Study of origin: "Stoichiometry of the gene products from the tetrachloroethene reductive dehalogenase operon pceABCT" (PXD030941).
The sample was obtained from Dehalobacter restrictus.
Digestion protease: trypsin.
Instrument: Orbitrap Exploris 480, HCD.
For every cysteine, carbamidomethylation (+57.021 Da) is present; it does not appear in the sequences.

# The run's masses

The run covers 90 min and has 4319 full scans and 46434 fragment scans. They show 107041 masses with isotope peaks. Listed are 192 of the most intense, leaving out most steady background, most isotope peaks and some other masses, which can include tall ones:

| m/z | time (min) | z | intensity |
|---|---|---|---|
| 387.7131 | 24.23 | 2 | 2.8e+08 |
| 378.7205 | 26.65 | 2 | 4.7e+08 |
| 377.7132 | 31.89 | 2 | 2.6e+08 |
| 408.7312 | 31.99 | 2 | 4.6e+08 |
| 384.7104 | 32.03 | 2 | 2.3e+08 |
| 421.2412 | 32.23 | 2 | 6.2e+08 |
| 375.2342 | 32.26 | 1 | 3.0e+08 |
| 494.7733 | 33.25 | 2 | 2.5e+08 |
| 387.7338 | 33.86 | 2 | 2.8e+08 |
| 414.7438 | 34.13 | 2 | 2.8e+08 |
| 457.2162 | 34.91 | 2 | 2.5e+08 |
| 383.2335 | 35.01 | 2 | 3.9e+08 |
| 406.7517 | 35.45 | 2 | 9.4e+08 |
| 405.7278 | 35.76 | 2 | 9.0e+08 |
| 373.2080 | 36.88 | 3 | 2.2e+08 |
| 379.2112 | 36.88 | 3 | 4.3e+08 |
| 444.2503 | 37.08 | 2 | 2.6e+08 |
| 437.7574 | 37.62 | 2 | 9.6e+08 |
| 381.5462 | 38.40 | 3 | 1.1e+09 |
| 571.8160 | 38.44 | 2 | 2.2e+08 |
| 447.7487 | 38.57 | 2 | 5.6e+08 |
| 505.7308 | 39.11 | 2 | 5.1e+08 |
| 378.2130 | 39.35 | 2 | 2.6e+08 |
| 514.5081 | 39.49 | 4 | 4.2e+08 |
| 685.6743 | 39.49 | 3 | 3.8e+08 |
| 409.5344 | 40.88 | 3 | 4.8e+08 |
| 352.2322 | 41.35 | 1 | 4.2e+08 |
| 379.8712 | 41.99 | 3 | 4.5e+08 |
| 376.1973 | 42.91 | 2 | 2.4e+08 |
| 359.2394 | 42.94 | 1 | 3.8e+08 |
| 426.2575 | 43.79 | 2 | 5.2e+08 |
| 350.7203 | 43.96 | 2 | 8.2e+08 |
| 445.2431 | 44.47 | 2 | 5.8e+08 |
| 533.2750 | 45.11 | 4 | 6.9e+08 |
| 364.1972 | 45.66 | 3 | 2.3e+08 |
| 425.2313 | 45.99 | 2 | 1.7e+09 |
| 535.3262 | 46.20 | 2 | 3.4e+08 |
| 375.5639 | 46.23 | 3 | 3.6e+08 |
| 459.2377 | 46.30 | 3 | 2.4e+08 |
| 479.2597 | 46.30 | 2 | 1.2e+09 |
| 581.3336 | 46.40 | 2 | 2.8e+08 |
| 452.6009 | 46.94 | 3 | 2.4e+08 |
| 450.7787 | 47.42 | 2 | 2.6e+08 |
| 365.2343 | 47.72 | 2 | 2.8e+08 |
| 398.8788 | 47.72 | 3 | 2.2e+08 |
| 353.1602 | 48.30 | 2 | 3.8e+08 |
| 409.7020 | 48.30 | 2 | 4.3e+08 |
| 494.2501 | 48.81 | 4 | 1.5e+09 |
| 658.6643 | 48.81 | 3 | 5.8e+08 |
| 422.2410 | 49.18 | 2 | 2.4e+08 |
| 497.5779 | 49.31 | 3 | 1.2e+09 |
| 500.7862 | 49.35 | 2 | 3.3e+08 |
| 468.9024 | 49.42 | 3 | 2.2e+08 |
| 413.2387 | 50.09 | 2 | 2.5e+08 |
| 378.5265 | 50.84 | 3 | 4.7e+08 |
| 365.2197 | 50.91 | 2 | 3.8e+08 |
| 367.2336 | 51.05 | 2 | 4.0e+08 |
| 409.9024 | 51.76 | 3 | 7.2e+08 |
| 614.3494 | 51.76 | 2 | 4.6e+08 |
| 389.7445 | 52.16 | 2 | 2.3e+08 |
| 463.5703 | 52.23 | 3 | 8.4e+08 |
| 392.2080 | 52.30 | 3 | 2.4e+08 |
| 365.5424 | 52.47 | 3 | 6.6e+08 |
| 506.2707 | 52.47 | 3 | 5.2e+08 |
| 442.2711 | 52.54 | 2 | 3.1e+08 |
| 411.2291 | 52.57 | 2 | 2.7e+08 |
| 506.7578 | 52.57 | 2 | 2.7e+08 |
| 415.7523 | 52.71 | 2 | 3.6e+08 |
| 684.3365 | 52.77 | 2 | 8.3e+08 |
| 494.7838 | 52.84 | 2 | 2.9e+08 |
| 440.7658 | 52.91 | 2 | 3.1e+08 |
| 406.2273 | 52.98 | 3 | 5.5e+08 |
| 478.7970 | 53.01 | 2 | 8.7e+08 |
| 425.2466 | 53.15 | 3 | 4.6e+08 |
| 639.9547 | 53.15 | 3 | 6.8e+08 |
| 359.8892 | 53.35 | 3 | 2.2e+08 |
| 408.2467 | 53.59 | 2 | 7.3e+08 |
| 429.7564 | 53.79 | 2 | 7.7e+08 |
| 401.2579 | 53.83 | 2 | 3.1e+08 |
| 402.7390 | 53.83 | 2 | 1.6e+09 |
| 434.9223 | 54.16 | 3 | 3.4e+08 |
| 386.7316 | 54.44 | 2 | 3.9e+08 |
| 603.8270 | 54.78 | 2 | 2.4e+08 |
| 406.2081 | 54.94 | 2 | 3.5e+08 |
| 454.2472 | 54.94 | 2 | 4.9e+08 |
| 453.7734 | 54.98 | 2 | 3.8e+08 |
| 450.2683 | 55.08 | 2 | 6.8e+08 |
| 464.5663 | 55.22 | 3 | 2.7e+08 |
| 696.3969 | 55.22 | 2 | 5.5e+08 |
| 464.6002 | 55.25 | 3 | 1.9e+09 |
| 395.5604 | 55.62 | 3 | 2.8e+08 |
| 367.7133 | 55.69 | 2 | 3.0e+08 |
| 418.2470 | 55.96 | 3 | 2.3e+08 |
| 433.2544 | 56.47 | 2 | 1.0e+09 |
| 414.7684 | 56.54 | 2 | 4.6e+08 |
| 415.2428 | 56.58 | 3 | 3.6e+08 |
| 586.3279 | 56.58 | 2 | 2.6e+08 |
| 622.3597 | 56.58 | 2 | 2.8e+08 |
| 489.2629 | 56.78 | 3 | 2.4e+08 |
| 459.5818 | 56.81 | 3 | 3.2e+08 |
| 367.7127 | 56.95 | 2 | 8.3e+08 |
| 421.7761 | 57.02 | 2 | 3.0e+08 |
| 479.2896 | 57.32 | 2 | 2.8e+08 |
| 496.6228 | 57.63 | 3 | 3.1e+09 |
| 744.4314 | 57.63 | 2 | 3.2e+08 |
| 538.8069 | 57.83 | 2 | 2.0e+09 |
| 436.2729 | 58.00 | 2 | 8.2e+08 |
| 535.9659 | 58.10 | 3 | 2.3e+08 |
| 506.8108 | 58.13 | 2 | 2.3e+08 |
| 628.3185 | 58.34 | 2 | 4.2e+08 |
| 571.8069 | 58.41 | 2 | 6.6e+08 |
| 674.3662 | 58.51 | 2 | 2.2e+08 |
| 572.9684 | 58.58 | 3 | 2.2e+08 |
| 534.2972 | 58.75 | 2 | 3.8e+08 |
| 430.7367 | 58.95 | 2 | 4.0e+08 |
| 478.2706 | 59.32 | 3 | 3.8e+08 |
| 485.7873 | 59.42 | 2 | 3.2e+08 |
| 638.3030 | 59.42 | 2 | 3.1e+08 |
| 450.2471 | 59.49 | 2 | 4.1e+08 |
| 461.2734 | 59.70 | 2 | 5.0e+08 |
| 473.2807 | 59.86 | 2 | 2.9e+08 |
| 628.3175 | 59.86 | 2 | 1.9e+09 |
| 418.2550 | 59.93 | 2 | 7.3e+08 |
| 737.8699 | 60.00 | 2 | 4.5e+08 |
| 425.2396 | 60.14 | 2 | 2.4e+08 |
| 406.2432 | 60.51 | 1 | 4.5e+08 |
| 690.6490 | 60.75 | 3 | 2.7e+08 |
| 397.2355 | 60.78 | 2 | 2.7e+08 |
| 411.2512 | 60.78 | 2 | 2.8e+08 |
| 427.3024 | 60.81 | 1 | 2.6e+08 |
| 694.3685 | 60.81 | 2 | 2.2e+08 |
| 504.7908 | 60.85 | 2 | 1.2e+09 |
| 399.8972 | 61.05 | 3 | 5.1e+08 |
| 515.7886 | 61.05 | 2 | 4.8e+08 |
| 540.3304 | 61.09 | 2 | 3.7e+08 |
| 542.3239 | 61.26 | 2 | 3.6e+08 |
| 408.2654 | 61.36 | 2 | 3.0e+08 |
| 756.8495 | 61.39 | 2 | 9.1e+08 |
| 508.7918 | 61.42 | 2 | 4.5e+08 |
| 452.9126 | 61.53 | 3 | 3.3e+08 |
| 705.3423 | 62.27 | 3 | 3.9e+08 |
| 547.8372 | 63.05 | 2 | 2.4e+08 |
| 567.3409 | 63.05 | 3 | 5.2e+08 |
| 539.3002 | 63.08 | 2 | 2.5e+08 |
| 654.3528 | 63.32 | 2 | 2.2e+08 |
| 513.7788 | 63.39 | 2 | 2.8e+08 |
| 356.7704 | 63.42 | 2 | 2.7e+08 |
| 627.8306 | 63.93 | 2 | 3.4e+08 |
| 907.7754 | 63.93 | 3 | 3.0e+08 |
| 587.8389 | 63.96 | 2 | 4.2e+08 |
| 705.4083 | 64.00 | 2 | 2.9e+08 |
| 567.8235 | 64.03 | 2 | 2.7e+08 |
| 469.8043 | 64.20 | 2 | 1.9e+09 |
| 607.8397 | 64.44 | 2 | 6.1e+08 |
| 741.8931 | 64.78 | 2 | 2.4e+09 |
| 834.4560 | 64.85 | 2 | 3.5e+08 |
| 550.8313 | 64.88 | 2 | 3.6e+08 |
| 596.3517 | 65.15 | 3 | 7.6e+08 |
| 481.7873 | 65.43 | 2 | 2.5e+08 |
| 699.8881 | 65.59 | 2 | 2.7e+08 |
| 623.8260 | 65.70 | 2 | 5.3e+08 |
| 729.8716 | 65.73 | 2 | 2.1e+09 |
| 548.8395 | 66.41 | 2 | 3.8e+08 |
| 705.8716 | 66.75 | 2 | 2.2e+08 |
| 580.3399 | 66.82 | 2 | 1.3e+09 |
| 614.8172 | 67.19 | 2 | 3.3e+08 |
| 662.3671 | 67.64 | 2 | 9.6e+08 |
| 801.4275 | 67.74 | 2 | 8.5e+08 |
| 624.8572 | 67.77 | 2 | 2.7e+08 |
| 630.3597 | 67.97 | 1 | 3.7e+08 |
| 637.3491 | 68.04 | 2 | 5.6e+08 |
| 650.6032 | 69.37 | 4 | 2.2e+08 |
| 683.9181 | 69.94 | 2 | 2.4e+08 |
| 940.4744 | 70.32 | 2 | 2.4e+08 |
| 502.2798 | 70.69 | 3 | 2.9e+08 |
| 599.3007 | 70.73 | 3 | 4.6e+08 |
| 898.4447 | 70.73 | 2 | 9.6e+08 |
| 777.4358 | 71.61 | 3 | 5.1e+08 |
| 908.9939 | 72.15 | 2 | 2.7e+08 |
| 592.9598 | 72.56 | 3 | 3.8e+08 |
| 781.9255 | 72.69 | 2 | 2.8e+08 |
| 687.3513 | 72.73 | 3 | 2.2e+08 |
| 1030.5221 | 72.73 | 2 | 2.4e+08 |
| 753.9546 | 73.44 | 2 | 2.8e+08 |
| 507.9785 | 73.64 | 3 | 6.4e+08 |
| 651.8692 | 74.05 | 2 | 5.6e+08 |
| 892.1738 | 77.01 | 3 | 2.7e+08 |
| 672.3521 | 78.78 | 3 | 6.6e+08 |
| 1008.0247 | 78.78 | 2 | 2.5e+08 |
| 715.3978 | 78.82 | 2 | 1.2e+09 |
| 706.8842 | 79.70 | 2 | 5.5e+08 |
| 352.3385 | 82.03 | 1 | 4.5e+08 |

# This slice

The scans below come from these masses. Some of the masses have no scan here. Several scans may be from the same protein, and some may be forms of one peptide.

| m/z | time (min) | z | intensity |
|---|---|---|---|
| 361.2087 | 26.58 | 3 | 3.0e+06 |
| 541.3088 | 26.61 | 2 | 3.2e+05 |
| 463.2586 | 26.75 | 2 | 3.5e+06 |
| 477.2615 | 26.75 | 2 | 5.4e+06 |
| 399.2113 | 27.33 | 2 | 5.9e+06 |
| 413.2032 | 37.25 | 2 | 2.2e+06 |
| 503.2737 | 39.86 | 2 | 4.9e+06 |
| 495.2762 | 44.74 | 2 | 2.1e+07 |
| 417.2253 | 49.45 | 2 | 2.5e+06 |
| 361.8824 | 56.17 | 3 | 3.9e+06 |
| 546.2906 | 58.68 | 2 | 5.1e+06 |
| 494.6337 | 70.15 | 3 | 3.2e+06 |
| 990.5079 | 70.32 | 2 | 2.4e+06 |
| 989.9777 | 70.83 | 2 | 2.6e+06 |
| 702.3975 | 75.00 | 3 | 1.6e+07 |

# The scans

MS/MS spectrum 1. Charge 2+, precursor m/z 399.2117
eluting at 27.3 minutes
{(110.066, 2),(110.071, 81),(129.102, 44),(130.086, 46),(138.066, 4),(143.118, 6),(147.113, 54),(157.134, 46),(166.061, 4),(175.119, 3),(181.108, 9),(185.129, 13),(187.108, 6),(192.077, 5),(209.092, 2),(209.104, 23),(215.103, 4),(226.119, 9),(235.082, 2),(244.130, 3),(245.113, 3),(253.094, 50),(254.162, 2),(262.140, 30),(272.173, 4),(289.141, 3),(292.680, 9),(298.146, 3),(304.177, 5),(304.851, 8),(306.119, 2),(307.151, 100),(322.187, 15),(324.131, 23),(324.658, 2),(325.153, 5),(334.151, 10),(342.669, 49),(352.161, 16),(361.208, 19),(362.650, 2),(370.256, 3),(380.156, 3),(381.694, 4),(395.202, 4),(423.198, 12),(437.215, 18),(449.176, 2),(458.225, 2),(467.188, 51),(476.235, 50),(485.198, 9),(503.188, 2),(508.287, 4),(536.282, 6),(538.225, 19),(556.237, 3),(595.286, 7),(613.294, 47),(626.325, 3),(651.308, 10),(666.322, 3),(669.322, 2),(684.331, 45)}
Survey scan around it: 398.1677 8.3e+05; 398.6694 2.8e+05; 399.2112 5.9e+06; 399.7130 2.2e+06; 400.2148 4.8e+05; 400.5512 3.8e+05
Peptide candidates:
- LAHDVDK | 99%
Fragment matches: y1 = 147.113, y2 = 262.140, y3 = 361.208, y4 = 476.235, y5 = 613.294, y5²⁺ = 307.151, y6 = 684.331, y6²⁺ = 342.669, b2 = 185.129, b3 = 322.187, b4 = 437.215, b5 = 536.282, b6 = 651.308, y1-H2O = 129.102, y1-NH3 = 130.086, y2-H2O = 244.130, y2-NH3 = 245.113, y4-H2O = 458.225, y5-H2O = 595.286, y5-H2O²⁺ = 298.146, y6-H2O = 666.322, b3-H2O = 304.177, a2 = 157.134, a5 = 508.287, int(AH-CO) = 181.108, int(DV-CO) = 187.108, int(AH) = 209.104, int(DV) = 215.103, int(HD) = 253.094, int(AHD) = 324.131, int(HDV) = 352.161, int(AHDV) = 423.198, int(HDVD) = 467.188, Imm-H = 110.071

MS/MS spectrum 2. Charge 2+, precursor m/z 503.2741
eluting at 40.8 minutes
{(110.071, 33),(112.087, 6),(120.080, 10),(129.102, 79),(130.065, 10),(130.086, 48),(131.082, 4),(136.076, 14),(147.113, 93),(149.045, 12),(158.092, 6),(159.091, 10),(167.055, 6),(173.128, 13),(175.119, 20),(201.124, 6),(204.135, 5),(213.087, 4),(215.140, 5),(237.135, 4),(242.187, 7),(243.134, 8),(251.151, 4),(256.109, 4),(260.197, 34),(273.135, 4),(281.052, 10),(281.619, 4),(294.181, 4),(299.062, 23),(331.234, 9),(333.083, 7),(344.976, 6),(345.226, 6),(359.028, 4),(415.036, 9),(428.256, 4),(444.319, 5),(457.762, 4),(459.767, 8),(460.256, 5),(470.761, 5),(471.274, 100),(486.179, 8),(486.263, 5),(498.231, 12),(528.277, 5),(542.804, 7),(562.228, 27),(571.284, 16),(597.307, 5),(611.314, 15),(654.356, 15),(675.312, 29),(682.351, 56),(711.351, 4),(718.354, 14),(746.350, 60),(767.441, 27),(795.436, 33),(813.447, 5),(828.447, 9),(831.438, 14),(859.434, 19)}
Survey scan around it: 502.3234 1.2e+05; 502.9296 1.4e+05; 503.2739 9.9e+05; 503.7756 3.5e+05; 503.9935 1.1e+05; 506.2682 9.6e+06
Peptide candidates:
- RM[Oxidation]EEIALK | 99%
Fragment matches: y1 = 147.113, y2 = 260.197, y3 = 331.234, y4 = 444.319, b4 = 562.228, b4²⁺ = 281.619, b5 = 675.312, b6 = 746.350, b7 = 859.434, y1-H2O = 129.102, y1-NH3 = 130.086, y2-H2O = 242.187, b4-CH4SO = 498.231, b5-CH4SO = 611.314, b6-CH4SO = 682.351, b7-CH4SO = 795.436, a6 = 718.354, a7 = 831.438, precursor-CH4SO²⁺ = 471.274, Imm-R-NH3 = 112.087

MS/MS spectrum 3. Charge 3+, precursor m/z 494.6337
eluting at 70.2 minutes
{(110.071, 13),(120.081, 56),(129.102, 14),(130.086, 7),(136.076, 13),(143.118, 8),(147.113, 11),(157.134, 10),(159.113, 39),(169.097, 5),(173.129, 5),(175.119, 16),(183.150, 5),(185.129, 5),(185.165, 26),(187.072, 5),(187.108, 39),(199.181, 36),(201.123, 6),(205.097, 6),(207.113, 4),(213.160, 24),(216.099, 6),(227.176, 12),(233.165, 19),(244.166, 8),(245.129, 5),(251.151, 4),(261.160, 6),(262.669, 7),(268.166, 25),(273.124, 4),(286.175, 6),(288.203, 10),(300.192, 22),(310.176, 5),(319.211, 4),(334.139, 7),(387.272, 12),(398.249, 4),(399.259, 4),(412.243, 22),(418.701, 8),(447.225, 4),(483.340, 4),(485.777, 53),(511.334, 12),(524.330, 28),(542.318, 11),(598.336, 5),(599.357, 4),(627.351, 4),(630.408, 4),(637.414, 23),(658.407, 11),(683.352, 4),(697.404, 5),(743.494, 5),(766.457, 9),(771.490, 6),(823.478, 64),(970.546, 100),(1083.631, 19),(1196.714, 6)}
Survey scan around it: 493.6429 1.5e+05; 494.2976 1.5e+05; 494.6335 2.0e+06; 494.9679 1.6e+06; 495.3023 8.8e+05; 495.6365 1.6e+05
Peptide candidates:
- VSVLIFGELHVIR | 99%
Fragment matches: y1 = 175.119, y2 = 288.203, y3 = 387.272, y4 = 524.330, y4²⁺ = 262.669, y5 = 637.414, y5²⁺ = 319.211, y6 = 766.457, y7 = 823.478, y7²⁺ = 412.243, y8 = 970.546, y8²⁺ = 485.777, y9 = 1083.631, y9²⁺ = 542.318, y10 = 1196.714, b2 = 187.108, b3 = 286.175, b4 = 399.259, b2-H2O = 169.097, b3-H2O = 268.166, a2 = 159.113, int(VL-CO) = 185.165, int(GE) = 187.072, int(LI-CO) = 199.181, int(FG) = 205.097, int(VL) = 213.160, int(LI) = 227.176, int(IF-CO) = 233.165, int(LH) = 251.151, int(IF) = 261.160, int(SVL) = 300.192, int(FGE) = 334.139, int(IFGE) = 447.225, Imm-H = 110.071, Imm-F = 120.081

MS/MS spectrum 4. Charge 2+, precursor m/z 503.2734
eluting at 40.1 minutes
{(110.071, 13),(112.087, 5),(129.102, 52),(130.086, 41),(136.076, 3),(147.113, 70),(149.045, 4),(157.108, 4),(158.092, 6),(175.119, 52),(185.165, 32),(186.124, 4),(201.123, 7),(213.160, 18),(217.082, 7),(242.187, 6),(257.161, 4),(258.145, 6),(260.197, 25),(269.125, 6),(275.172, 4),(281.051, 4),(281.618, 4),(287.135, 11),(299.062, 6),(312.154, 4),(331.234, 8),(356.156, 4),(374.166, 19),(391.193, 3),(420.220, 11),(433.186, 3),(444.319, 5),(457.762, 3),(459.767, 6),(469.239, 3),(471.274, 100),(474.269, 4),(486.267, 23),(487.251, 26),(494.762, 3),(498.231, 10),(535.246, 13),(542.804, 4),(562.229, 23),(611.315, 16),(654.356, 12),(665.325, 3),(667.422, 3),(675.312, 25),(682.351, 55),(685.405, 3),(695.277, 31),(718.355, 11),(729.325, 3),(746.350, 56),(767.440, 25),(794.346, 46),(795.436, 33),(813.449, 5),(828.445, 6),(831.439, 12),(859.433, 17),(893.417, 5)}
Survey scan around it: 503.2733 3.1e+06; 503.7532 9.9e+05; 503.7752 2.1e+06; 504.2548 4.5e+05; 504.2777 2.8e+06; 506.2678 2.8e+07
Same precursor as scan 2. Shared peaks include that scan's b4²⁺, b5, b6, b7, y1, y2, y3 and y4.
Peptide candidates:
- RM[Oxidation]EEIALK | 99%
Fragment matches: y1 = 147.113, y2 = 260.197, y3 = 331.234, y4 = 444.319, b3 = 433.186, b4 = 562.229, b4²⁺ = 281.618, b5 = 675.312, b6 = 746.350, b7 = 859.433, y1-H2O = 129.102, y1-NH3 = 130.086, y2-H2O = 242.187, b4-CH4SO = 498.231, b5-CH4SO = 611.315, b6-CH4SO = 682.351, b6-NH3 = 729.325, b7-CH4SO = 795.436, a6 = 718.355, a7 = 831.439, precursor-CH4SO²⁺ = 471.274, precursor-NH3²⁺ = 494.762, Imm-R-NH3 = 112.087
Probably co-isolated: LVVCDSASR [z=2] - y1 = 175.119, b2 = 213.160, y4 = 420.220, y5 = 535.246, y6 = 695.277, y7 = 794.346, y8 = 893.417

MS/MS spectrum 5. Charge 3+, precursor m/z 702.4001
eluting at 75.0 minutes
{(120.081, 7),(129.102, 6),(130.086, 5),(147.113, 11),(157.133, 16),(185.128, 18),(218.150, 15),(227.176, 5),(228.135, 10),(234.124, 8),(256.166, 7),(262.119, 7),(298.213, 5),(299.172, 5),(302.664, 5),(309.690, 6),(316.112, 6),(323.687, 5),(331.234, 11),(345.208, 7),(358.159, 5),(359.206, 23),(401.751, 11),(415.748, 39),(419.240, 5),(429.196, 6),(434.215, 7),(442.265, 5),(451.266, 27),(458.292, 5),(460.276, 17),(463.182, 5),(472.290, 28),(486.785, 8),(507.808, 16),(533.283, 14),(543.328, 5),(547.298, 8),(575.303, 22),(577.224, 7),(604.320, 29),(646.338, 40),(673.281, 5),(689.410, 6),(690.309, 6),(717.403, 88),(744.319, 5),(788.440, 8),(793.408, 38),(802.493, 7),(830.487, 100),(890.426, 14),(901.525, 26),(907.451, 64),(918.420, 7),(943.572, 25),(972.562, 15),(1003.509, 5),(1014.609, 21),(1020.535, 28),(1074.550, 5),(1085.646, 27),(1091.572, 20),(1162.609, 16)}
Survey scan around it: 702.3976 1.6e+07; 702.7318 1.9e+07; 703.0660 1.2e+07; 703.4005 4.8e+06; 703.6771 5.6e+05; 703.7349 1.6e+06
Peptide candidates:
- IPAHQVAILAALNFADELAK | 99%
Fragment matches: y1 = 147.113, y2 = 218.150, y3 = 331.234, y4 = 460.276, y5 = 575.303, y6 = 646.338, y7 = 793.408, y8 = 907.451, y9 = 1020.535, y10 = 1091.572, y11 = 1162.609, b4 = 419.240, b5 = 547.298, b6²⁺ = 323.687, b7 = 717.403, b7²⁺ = 359.206, b8 = 830.487, b8²⁺ = 415.748, b9 = 943.572, b9²⁺ = 472.290, b10 = 1014.609, b10²⁺ = 507.808, b11 = 1085.646, b11²⁺ = 543.328, y1-H2O = 129.102, y1-NH3 = 130.086, y4-H2O = 442.265, y8-NH3 = 890.426, y9-NH3 = 1003.509, y10-NH3 = 1074.550, a7 = 689.410, a8 = 802.493, int(AI-CO) = 157.133, int(AI) = 185.128, int(IL) = 227.176, int(QV) = 228.135, int(NF-CO) = 234.124, int(LAA) = 256.166, int(NF) = 262.119, int(AIL) = 298.213, int(QVA) = 299.172, int(ADE) = 316.112, int(DEL) = 358.159, int(ADEL) = 429.196, int(PAHQ) = 434.215, int(FADE) = 463.182, int(PAHQV) = 533.283, int(PAHQVA) = 604.320, Imm-F = 120.081

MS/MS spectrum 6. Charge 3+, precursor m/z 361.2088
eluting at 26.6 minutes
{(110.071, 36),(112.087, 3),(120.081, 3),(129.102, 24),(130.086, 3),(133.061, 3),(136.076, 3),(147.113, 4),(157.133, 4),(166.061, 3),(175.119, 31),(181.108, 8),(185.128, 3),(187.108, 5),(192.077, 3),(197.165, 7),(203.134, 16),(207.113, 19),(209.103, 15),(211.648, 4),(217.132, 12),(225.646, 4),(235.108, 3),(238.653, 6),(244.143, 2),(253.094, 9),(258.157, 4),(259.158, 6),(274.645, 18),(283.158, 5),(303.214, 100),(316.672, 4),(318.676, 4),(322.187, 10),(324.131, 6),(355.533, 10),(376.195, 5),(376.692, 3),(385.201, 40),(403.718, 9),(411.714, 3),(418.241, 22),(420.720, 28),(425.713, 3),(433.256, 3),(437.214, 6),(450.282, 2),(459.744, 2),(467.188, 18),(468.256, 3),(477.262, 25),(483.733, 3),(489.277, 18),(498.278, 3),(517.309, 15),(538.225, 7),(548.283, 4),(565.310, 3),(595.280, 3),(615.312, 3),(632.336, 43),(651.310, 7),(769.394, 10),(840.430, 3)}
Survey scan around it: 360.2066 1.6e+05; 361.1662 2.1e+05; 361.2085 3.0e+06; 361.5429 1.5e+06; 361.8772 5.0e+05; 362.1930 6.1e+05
Peptide candidates:
- KLAHDVDKR | 99%
Fragment matches: y1 = 175.119, y2 = 303.214, y3 = 418.241, y4 = 517.309, y4²⁺ = 259.158, y5 = 632.336, y5²⁺ = 316.672, y6 = 769.394, y6²⁺ = 385.201, y7 = 840.430, y7²⁺ = 420.720, y8²⁺ = 477.262, b4 = 450.282, b4²⁺ = 225.646, b5 = 565.310, b5²⁺ = 283.158, y5-NH3 = 615.312, y6-H2O²⁺ = 376.195, y6-NH3²⁺ = 376.692, y7-H2O²⁺ = 411.714, y8-H2O²⁺ = 468.256, b4-NH3 = 433.256, b4-NH3²⁺ = 217.132, b5-NH3 = 548.283, b5-NH3²⁺ = 274.645, precursor-NH3³⁺ = 355.533, int(LA-CO) = 157.133, int(AH-CO) = 181.108, int(LA) = 185.128, int(AH) = 209.103, int(HD) = 253.094, int(LAH) = 322.187, int(AHD) = 324.131, int(LAHD) = 437.214, int(HDVD) = 467.188, Imm-H = 110.071, Imm-R-NH3 = 112.087

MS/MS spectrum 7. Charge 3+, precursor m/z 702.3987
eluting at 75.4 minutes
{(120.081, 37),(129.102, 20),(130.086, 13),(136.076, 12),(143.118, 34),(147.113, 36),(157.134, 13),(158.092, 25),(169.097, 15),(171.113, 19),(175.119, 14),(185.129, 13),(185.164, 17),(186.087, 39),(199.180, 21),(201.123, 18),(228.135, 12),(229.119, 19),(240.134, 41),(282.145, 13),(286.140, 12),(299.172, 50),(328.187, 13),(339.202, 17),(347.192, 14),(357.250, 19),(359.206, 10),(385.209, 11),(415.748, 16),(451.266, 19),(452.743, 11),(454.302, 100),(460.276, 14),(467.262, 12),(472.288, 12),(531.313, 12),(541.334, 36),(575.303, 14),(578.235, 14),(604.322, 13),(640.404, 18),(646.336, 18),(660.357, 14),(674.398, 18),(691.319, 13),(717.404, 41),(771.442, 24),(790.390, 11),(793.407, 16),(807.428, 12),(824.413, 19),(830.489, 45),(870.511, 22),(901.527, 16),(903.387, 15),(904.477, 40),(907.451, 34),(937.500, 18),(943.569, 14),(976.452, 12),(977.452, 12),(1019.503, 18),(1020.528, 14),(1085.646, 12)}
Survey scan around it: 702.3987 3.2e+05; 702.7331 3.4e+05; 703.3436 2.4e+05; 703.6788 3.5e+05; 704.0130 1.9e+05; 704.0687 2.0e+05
Same precursor as scan 5 and at about the same time. The peaks in common include that scan's b11, y1, y4, y5, y6, y7, y8 and y9.
Peptide candidates:
- IPAHQVAILAALNFADELAK | 98%
Fragment matches: y1 = 147.113, y4 = 460.276, y5 = 575.303, y6 = 646.336, y7 = 793.407, y8 = 907.451, y9 = 1020.528, b7 = 717.404, b7²⁺ = 359.206, b8 = 830.489, b8²⁺ = 415.748, b9 = 943.569, b9²⁺ = 472.288, b11 = 1085.646, y1-H2O = 129.102, y1-NH3 = 130.086, y2-NH3 = 201.123, int(QVA) = 299.172, int(PAHQVA) = 604.322, Imm-F = 120.081
Probably co-isolated: GLVDLVSEEM[Oxidation]DPFEALAEK [z=3] - b2 = 171.113, y3 = 347.192, b4 = 385.209, y5 = 531.313, y6 = 660.357, y7 = 807.428, y8 = 904.477, y9 = 1019.503

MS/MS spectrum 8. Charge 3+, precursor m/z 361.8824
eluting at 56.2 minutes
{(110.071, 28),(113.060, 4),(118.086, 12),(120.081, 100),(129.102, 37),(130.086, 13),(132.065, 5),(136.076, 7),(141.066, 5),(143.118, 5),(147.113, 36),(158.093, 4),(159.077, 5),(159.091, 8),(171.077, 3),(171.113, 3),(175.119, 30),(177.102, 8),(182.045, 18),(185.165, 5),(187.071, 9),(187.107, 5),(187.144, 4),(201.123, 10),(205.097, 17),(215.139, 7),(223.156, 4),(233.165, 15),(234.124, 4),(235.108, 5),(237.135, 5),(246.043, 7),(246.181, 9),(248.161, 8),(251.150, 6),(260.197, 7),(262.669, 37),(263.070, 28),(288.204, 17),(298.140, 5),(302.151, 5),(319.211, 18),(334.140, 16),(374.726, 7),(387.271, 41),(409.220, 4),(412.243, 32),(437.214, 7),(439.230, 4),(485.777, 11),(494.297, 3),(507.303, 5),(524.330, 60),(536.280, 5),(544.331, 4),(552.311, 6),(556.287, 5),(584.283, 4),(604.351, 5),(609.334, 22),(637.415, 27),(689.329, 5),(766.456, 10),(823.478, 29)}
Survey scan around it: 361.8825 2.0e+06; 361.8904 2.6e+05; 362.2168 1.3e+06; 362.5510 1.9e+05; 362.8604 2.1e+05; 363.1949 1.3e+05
Compared with scan 3, the neutral mass is about 398.25 Da lighter. Recurring here: that scan's y4, y4²⁺, y5, y5²⁺, y6, y7, y7²⁺ and y8²⁺.
Peptide candidates:
- IFGELHVIR | 99%
Fragment matches: y1 = 175.119, y2 = 288.204, y3 = 387.271, y4 = 524.330, y4²⁺ = 262.669, y5 = 637.415, y5²⁺ = 319.211, y6 = 766.456, y7 = 823.478, y7²⁺ = 412.243, y8²⁺ = 485.777, y1-NH3 = 158.093, y4-NH3 = 507.303, y6-H2O²⁺ = 374.726, a2 = 233.165, int(GE-CO) = 159.077, int(FG-CO) = 177.102, int(GE) = 187.071, int(FG) = 205.097, int(LH-CO) = 223.156, int(HV) = 237.135, int(LH) = 251.150, int(FGE) = 334.140, int(GELH) = 437.214, Imm-H = 110.071, Imm-F = 120.081

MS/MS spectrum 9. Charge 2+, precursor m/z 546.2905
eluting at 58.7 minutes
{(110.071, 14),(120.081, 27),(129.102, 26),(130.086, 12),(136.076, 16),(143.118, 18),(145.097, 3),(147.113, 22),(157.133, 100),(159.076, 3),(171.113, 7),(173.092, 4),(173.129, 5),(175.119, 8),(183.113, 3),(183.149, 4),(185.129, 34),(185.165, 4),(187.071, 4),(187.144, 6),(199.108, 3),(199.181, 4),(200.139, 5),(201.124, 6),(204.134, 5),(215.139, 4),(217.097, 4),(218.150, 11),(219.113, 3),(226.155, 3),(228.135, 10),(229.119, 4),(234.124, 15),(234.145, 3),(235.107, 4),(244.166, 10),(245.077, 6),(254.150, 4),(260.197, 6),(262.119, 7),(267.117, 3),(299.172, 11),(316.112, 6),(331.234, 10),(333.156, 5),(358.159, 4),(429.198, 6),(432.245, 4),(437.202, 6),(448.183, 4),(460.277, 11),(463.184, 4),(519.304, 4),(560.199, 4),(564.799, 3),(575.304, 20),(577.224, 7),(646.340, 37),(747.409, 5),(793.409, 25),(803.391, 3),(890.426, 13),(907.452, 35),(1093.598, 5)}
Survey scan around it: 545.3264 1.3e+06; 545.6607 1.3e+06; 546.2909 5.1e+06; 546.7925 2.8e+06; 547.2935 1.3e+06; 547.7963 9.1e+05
Compared with scan 7, the neutral mass is about 1013.61 Da lighter. Recurring here: that scan's y1, y4, y5, y6, y7 and y8.
Peptide candidates:
- ALNFADELAK | 99%
Fragment matches: y1 = 147.113, y2 = 218.150, y3 = 331.234, y4 = 460.277, y5 = 575.304, y6 = 646.340, y7 = 793.409, y8 = 907.452, b2 = 185.129, b3 = 299.172, y1-H2O = 129.102, y1-NH3 = 130.086, y2-H2O = 200.139, y2-NH3 = 201.124, y8-NH3 = 890.426, a2 = 157.133, int(AD-CO) = 159.076, int(AD) = 187.071, int(FA) = 219.113, int(LN) = 228.135, int(NF-CO) = 234.124, int(DE) = 245.077, int(NF) = 262.119, int(ADE) = 316.112, int(NFA) = 333.156, int(DEL) = 358.159, int(ADEL) = 429.198, int(NFAD) = 448.183, int(FADE) = 463.184, Imm-F = 120.081

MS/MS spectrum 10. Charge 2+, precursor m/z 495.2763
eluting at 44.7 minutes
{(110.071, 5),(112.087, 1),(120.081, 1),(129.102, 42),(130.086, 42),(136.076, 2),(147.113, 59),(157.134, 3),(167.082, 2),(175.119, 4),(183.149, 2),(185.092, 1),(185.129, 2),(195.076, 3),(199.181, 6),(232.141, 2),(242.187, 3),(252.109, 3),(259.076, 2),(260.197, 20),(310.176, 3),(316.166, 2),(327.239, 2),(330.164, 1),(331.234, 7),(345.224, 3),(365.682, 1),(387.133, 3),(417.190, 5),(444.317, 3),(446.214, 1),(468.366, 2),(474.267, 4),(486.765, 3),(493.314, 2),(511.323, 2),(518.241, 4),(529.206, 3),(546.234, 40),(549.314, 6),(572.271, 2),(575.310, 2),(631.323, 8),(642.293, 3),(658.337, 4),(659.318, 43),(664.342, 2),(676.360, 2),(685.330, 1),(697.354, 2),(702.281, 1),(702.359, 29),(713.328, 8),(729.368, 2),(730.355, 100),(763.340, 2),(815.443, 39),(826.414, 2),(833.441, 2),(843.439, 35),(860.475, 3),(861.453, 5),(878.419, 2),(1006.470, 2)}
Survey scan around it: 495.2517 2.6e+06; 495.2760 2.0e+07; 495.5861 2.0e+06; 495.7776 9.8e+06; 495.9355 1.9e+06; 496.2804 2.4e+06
Against scan 4, this peptide measures about 15.99 Da lighter. Shared peaks include scan 4's y1, y2, y3 and y4. Moved by the same mass: scan 4's b3 to 417.190, b4 to 546.234, b5 to 659.318, b6 to 730.355, b7 to 843.439.
Peptide candidates:
- RMEEIALK | 99%
Fragment matches: y1 = 147.113, y2 = 260.197, y3 = 331.234, y4 = 444.317, y7 = 833.441, b3 = 417.190, b4 = 546.234, b5 = 659.318, b5²⁺ = 330.164, b6 = 730.355, b6²⁺ = 365.682, b7 = 843.439, y1-H2O = 129.102, y1-NH3 = 130.086, y2-H2O = 242.187, b4-NH3 = 529.206, b5-NH3 = 642.293, b6-NH3 = 713.328, b7-NH3 = 826.414, a4 = 518.241, a5 = 631.323, a6 = 702.359, a7 = 815.443, precursor-NH3²⁺ = 486.765, int(IA-CO) = 157.134, int(IA) = 185.129, Imm-R-NH3 = 112.087

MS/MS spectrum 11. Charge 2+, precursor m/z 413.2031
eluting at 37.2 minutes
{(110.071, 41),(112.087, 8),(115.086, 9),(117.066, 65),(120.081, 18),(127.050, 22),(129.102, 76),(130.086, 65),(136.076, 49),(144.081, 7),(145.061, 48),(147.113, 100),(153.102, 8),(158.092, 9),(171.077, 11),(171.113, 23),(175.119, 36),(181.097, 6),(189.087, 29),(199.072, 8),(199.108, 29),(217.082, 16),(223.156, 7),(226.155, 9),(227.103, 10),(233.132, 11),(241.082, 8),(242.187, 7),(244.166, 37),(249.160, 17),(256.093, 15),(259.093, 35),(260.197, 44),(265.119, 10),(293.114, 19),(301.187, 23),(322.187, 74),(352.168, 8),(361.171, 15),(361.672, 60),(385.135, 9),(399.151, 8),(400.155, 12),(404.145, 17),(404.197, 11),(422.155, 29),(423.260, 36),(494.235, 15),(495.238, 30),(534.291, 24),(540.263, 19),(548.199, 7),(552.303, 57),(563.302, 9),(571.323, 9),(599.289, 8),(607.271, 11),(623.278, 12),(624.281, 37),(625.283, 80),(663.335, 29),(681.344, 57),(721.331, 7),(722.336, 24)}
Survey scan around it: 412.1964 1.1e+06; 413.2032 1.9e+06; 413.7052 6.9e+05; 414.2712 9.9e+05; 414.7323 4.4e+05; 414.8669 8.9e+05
Peptide candidates:
- GSEEYIK | 99%
Fragment matches: y1 = 147.113, y2 = 260.197, y3 = 423.260, y4 = 552.303, y5 = 681.344, b2 = 145.061, y1-H2O = 129.102, y1-NH3 = 130.086, y2-H2O = 242.187, y4-H2O = 534.291, y5-H2O = 663.335, b2-H2O = 127.050, b3-H2O = 256.093, b4-H2O = 385.135, b5-H2O = 548.199, a2 = 117.066, precursor-H2O²⁺ = 404.197, int(EEY-H2O) = 404.145, int(EEY) = 422.155, Imm-Y = 136.076

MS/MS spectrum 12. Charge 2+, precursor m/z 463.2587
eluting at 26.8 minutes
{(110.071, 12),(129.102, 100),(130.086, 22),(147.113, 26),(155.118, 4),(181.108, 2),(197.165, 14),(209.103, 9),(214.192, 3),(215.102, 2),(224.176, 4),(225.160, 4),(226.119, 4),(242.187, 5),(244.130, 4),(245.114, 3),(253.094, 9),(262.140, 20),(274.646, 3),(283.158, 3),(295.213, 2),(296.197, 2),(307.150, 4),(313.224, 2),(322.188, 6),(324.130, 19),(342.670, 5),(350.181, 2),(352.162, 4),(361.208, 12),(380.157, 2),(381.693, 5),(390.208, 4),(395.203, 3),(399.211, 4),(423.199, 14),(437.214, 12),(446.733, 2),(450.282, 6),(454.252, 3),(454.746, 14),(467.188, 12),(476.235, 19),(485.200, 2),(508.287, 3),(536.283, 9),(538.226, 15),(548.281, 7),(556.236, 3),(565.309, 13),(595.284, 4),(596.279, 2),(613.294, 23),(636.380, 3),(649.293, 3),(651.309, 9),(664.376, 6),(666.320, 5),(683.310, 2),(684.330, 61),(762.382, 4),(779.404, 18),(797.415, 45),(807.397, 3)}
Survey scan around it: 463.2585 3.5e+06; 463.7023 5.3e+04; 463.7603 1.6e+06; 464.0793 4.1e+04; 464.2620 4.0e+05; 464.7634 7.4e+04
Against scan 1, this peptide measures about 128.09 Da heavier. Shared peaks include scan 1's y1, y2, y3, y4, y5, y5²⁺, y6 and y6²⁺. Moved by the same mass: scan 1's b2 to 313.224 (b3 here), b3 to 450.282 (b4 here), b4 to 565.309 (b5 here), b5 to 664.376 (b6 here), b6 to 779.404 (b7 here).
Peptide candidates:
- KLAHDVDK | 99%
Fragment matches: y1 = 147.113, y2 = 262.140, y3 = 361.208, y4 = 476.235, y5 = 613.294, y5²⁺ = 307.150, y6 = 684.330, y6²⁺ = 342.670, y7 = 797.415, y7²⁺ = 399.211, b2 = 242.187, b3 = 313.224, b4 = 450.282, b5 = 565.309, b5²⁺ = 283.158, b6 = 664.376, b7 = 779.404, b7²⁺ = 390.208, y1-H2O = 129.102, y1-NH3 = 130.086, y2-H2O = 244.130, y2-NH3 = 245.114, y5-H2O = 595.284, y6-H2O = 666.320, b2-H2O = 224.176, b2-NH3 = 225.160, b3-H2O = 295.213, b3-NH3 = 296.197, b5-NH3 = 548.281, b5-NH3²⁺ = 274.646, b7-NH3 = 762.382, b7-NH3²⁺ = 381.693, a2 = 214.192, a6 = 636.380, precursor-H2O²⁺ = 454.252, precursor-NH3²⁺ = 454.746, int(AH-CO) = 181.108, int(AH) = 209.103, int(DV) = 215.102, int(HD) = 253.094, int(LAH) = 322.188, int(AHD) = 324.130, int(HDV) = 352.162, int(AHDV) = 423.199, int(LAHD) = 437.214, int(HDVD) = 467.188, Imm-H = 110.071

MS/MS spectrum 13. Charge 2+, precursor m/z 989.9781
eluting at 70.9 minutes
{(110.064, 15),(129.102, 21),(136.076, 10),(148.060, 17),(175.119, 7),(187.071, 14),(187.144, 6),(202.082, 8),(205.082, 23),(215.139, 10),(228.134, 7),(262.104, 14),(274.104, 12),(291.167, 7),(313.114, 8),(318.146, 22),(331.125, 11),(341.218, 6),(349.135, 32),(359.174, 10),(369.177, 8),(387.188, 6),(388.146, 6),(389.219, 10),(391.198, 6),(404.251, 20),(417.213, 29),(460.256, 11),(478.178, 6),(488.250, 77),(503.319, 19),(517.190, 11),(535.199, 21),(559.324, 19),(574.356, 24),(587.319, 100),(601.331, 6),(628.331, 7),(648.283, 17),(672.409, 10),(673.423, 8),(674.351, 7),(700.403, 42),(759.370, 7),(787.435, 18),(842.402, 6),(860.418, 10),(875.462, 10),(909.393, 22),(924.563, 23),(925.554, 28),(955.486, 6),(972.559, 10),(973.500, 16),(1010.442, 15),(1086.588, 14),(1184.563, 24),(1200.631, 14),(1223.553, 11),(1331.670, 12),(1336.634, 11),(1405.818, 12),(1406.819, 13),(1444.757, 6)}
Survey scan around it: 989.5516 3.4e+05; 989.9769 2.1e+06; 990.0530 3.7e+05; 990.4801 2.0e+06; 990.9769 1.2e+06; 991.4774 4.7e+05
Peptide candidates:
- IKEEQMTLLNMLGESGGE | 99%
Fragment matches: y1 = 148.060, y2 = 205.082, y3 = 262.104, y4 = 349.135, y5 = 478.178, y6 = 535.199, y7 = 648.283, b5 = 628.331, b6 = 759.370, b7 = 860.418, b8 = 973.500, b9 = 1086.588, b10 = 1200.631, b11 = 1331.670, b12 = 1444.757, y2-H2O = 187.071, y4-H2O = 331.125, y6-H2O = 517.190, b7-H2O = 842.402, b8-H2O = 955.486, int(SGG) = 202.082, int(GES) = 274.104, int(LLN) = 341.218, int(LNM) = 359.174, int(KEE-H2O) = 369.177, int(KEE) = 387.188

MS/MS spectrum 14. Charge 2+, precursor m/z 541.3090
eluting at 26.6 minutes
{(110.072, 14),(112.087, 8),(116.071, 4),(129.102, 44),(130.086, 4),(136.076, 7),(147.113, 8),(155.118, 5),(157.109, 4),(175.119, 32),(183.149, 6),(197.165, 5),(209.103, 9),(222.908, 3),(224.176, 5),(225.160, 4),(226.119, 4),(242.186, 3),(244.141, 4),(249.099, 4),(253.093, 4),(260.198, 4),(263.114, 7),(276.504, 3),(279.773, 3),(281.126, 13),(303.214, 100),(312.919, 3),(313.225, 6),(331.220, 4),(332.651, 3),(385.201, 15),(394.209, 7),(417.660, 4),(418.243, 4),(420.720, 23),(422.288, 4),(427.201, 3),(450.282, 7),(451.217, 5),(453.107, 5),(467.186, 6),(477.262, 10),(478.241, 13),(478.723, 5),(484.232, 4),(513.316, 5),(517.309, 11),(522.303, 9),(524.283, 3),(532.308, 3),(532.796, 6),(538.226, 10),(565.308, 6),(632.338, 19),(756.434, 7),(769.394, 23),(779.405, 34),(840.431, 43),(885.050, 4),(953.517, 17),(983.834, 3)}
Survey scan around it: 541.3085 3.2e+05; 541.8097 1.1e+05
The same neutral mass as scan 6, in a different charge state and at about the same time. Shared peaks include scan 6's y3, y4, y5, y6, y6²⁺, y7, y7²⁺ and y8²⁺.
Peptide candidates:
- KLAHDVDKR | 99%
Fragment matches: y1 = 175.119, y2 = 303.214, y3 = 418.243, y4 = 517.309, y5 = 632.338, y6 = 769.394, y6²⁺ = 385.201, y7 = 840.431, y7²⁺ = 420.720, y8 = 953.517, y8²⁺ = 477.262, b2 = 242.186, b3 = 313.225, b4 = 450.282, b5 = 565.308, b7 = 779.405, y1-H2O = 157.109, b2-H2O = 224.176, b2-NH3 = 225.160, a4 = 422.288, precursor-H2O²⁺ = 532.308, precursor-NH3²⁺ = 532.796, int(AH) = 209.103, int(HD) = 253.093, int(HDVD) = 467.186, Imm-H = 110.072, Imm-R-NH3 = 112.087

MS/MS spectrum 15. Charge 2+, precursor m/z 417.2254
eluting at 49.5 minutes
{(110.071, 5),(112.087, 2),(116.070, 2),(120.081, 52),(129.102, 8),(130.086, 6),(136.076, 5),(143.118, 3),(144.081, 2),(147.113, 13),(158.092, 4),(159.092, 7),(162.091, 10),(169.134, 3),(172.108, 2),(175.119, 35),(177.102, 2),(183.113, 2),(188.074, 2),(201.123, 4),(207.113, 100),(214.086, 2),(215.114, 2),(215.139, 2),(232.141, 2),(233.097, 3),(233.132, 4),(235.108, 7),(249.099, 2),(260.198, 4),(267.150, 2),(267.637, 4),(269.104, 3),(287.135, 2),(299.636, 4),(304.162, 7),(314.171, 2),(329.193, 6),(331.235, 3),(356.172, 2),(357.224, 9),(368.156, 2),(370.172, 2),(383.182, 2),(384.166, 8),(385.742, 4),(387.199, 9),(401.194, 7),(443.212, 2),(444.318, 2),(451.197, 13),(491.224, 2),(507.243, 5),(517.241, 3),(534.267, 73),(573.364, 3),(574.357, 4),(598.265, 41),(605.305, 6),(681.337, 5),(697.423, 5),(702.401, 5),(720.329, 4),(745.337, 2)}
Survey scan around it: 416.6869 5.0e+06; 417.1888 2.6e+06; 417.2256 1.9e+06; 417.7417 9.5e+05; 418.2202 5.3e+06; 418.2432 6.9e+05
Compared with scan 10, the neutral mass is about 156.10 Da lighter. Shared peaks include scan 10's y1, y2, y3 and y4.
Peptide candidates:
- MEEIALK | 90%
Fragment matches: y1 = 147.113, y2 = 260.198, y3 = 331.235, y4 = 444.318, y5 = 573.364, y6 = 702.401, y1-H2O = 129.102, y1-NH3 = 130.086, a2 = 233.097

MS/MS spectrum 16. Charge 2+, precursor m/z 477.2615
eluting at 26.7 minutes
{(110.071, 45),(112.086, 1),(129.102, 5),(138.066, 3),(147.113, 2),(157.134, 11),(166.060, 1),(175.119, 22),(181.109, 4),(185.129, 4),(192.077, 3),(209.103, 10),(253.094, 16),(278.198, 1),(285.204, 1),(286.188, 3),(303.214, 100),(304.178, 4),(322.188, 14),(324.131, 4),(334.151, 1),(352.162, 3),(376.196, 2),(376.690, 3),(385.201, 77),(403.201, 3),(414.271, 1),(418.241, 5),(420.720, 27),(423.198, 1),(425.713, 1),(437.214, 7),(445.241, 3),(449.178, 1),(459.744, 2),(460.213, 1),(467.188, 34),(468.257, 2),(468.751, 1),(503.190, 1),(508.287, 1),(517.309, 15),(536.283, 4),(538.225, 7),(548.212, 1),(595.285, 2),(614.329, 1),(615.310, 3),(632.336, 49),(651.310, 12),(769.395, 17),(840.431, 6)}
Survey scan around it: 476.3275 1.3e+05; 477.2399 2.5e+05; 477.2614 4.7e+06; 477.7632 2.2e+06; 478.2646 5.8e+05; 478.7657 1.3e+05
Compared with scan 14, this peptide measures about 128.09 Da lighter. The peaks in common include that scan's y2, y3, y4, y5, y6, y6²⁺, y7 and y7²⁺. Shifted by that mass: that scan's b3 to 185.129 (b2 here), b4 to 322.188 (b3 here), b5 to 437.214 (b4 here), b7 to 651.310 (b6 here).
Peptide candidates:
- LAHDVDKR | 99%
Fragment matches: y1 = 175.119, y2 = 303.214, y3 = 418.241, y4 = 517.309, y5 = 632.336, y6 = 769.395, y6²⁺ = 385.201, y7 = 840.431, y7²⁺ = 420.720, b2 = 185.129, b3 = 322.188, b4 = 437.214, b5 = 536.283, b6 = 651.310, y2-H2O = 285.204, y2-NH3 = 286.188, y5-H2O = 614.329, y5-NH3 = 615.310, y6-H2O²⁺ = 376.196, y6-NH3²⁺ = 376.690, b3-H2O = 304.178, a2 = 157.134, a5 = 508.287, precursor-H2O²⁺ = 468.257, precursor-NH3²⁺ = 468.751, int(AH-CO) = 181.109, int(AH) = 209.103, int(HD) = 253.094, int(AHD) = 324.131, int(HDV) = 352.162, int(AHDV) = 423.198, int(HDVD) = 467.188, Imm-H = 110.071, Imm-R-NH3 = 112.086

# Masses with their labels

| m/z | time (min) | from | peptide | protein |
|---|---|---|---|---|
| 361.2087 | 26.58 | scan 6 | KLAHDVDKR | zapA |
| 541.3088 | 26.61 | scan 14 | KLAHDVDKR | zapA |
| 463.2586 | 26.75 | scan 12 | KLAHDVDK | zapA |
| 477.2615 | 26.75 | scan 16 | LAHDVDKR | zapA |
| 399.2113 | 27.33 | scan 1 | LAHDVDK | zapA |
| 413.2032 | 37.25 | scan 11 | GSEEYIK | zapA |
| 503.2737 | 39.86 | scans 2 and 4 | RM[Oxidation]EEIALK | zapA |
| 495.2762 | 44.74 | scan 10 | RMEEIALK | zapA |
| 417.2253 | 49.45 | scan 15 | MEEIALK | zapA |
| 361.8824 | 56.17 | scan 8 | IFGELHVIR | zapA |
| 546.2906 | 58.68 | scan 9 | ALNFADELAK | zapA |
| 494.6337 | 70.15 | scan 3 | VSVLIFGELHVIR | zapA |
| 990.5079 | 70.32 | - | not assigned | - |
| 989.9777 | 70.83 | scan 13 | IKEEQMTLLNMLGESGGE | zapA |
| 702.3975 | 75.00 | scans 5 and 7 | IPAHQVAILAALNFADELAK | zapA |

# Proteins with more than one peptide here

- Scans 1, 2, 3, 4, 5, 6, 7, 8, 9, 10, 11, 12, 13, 14, 15 and 16: 12 peptides of Cell division protein ZapA (zapA, A0A857DG23). These scans cover residues 11-23, 26-48 and 52-89 of its 89 residues.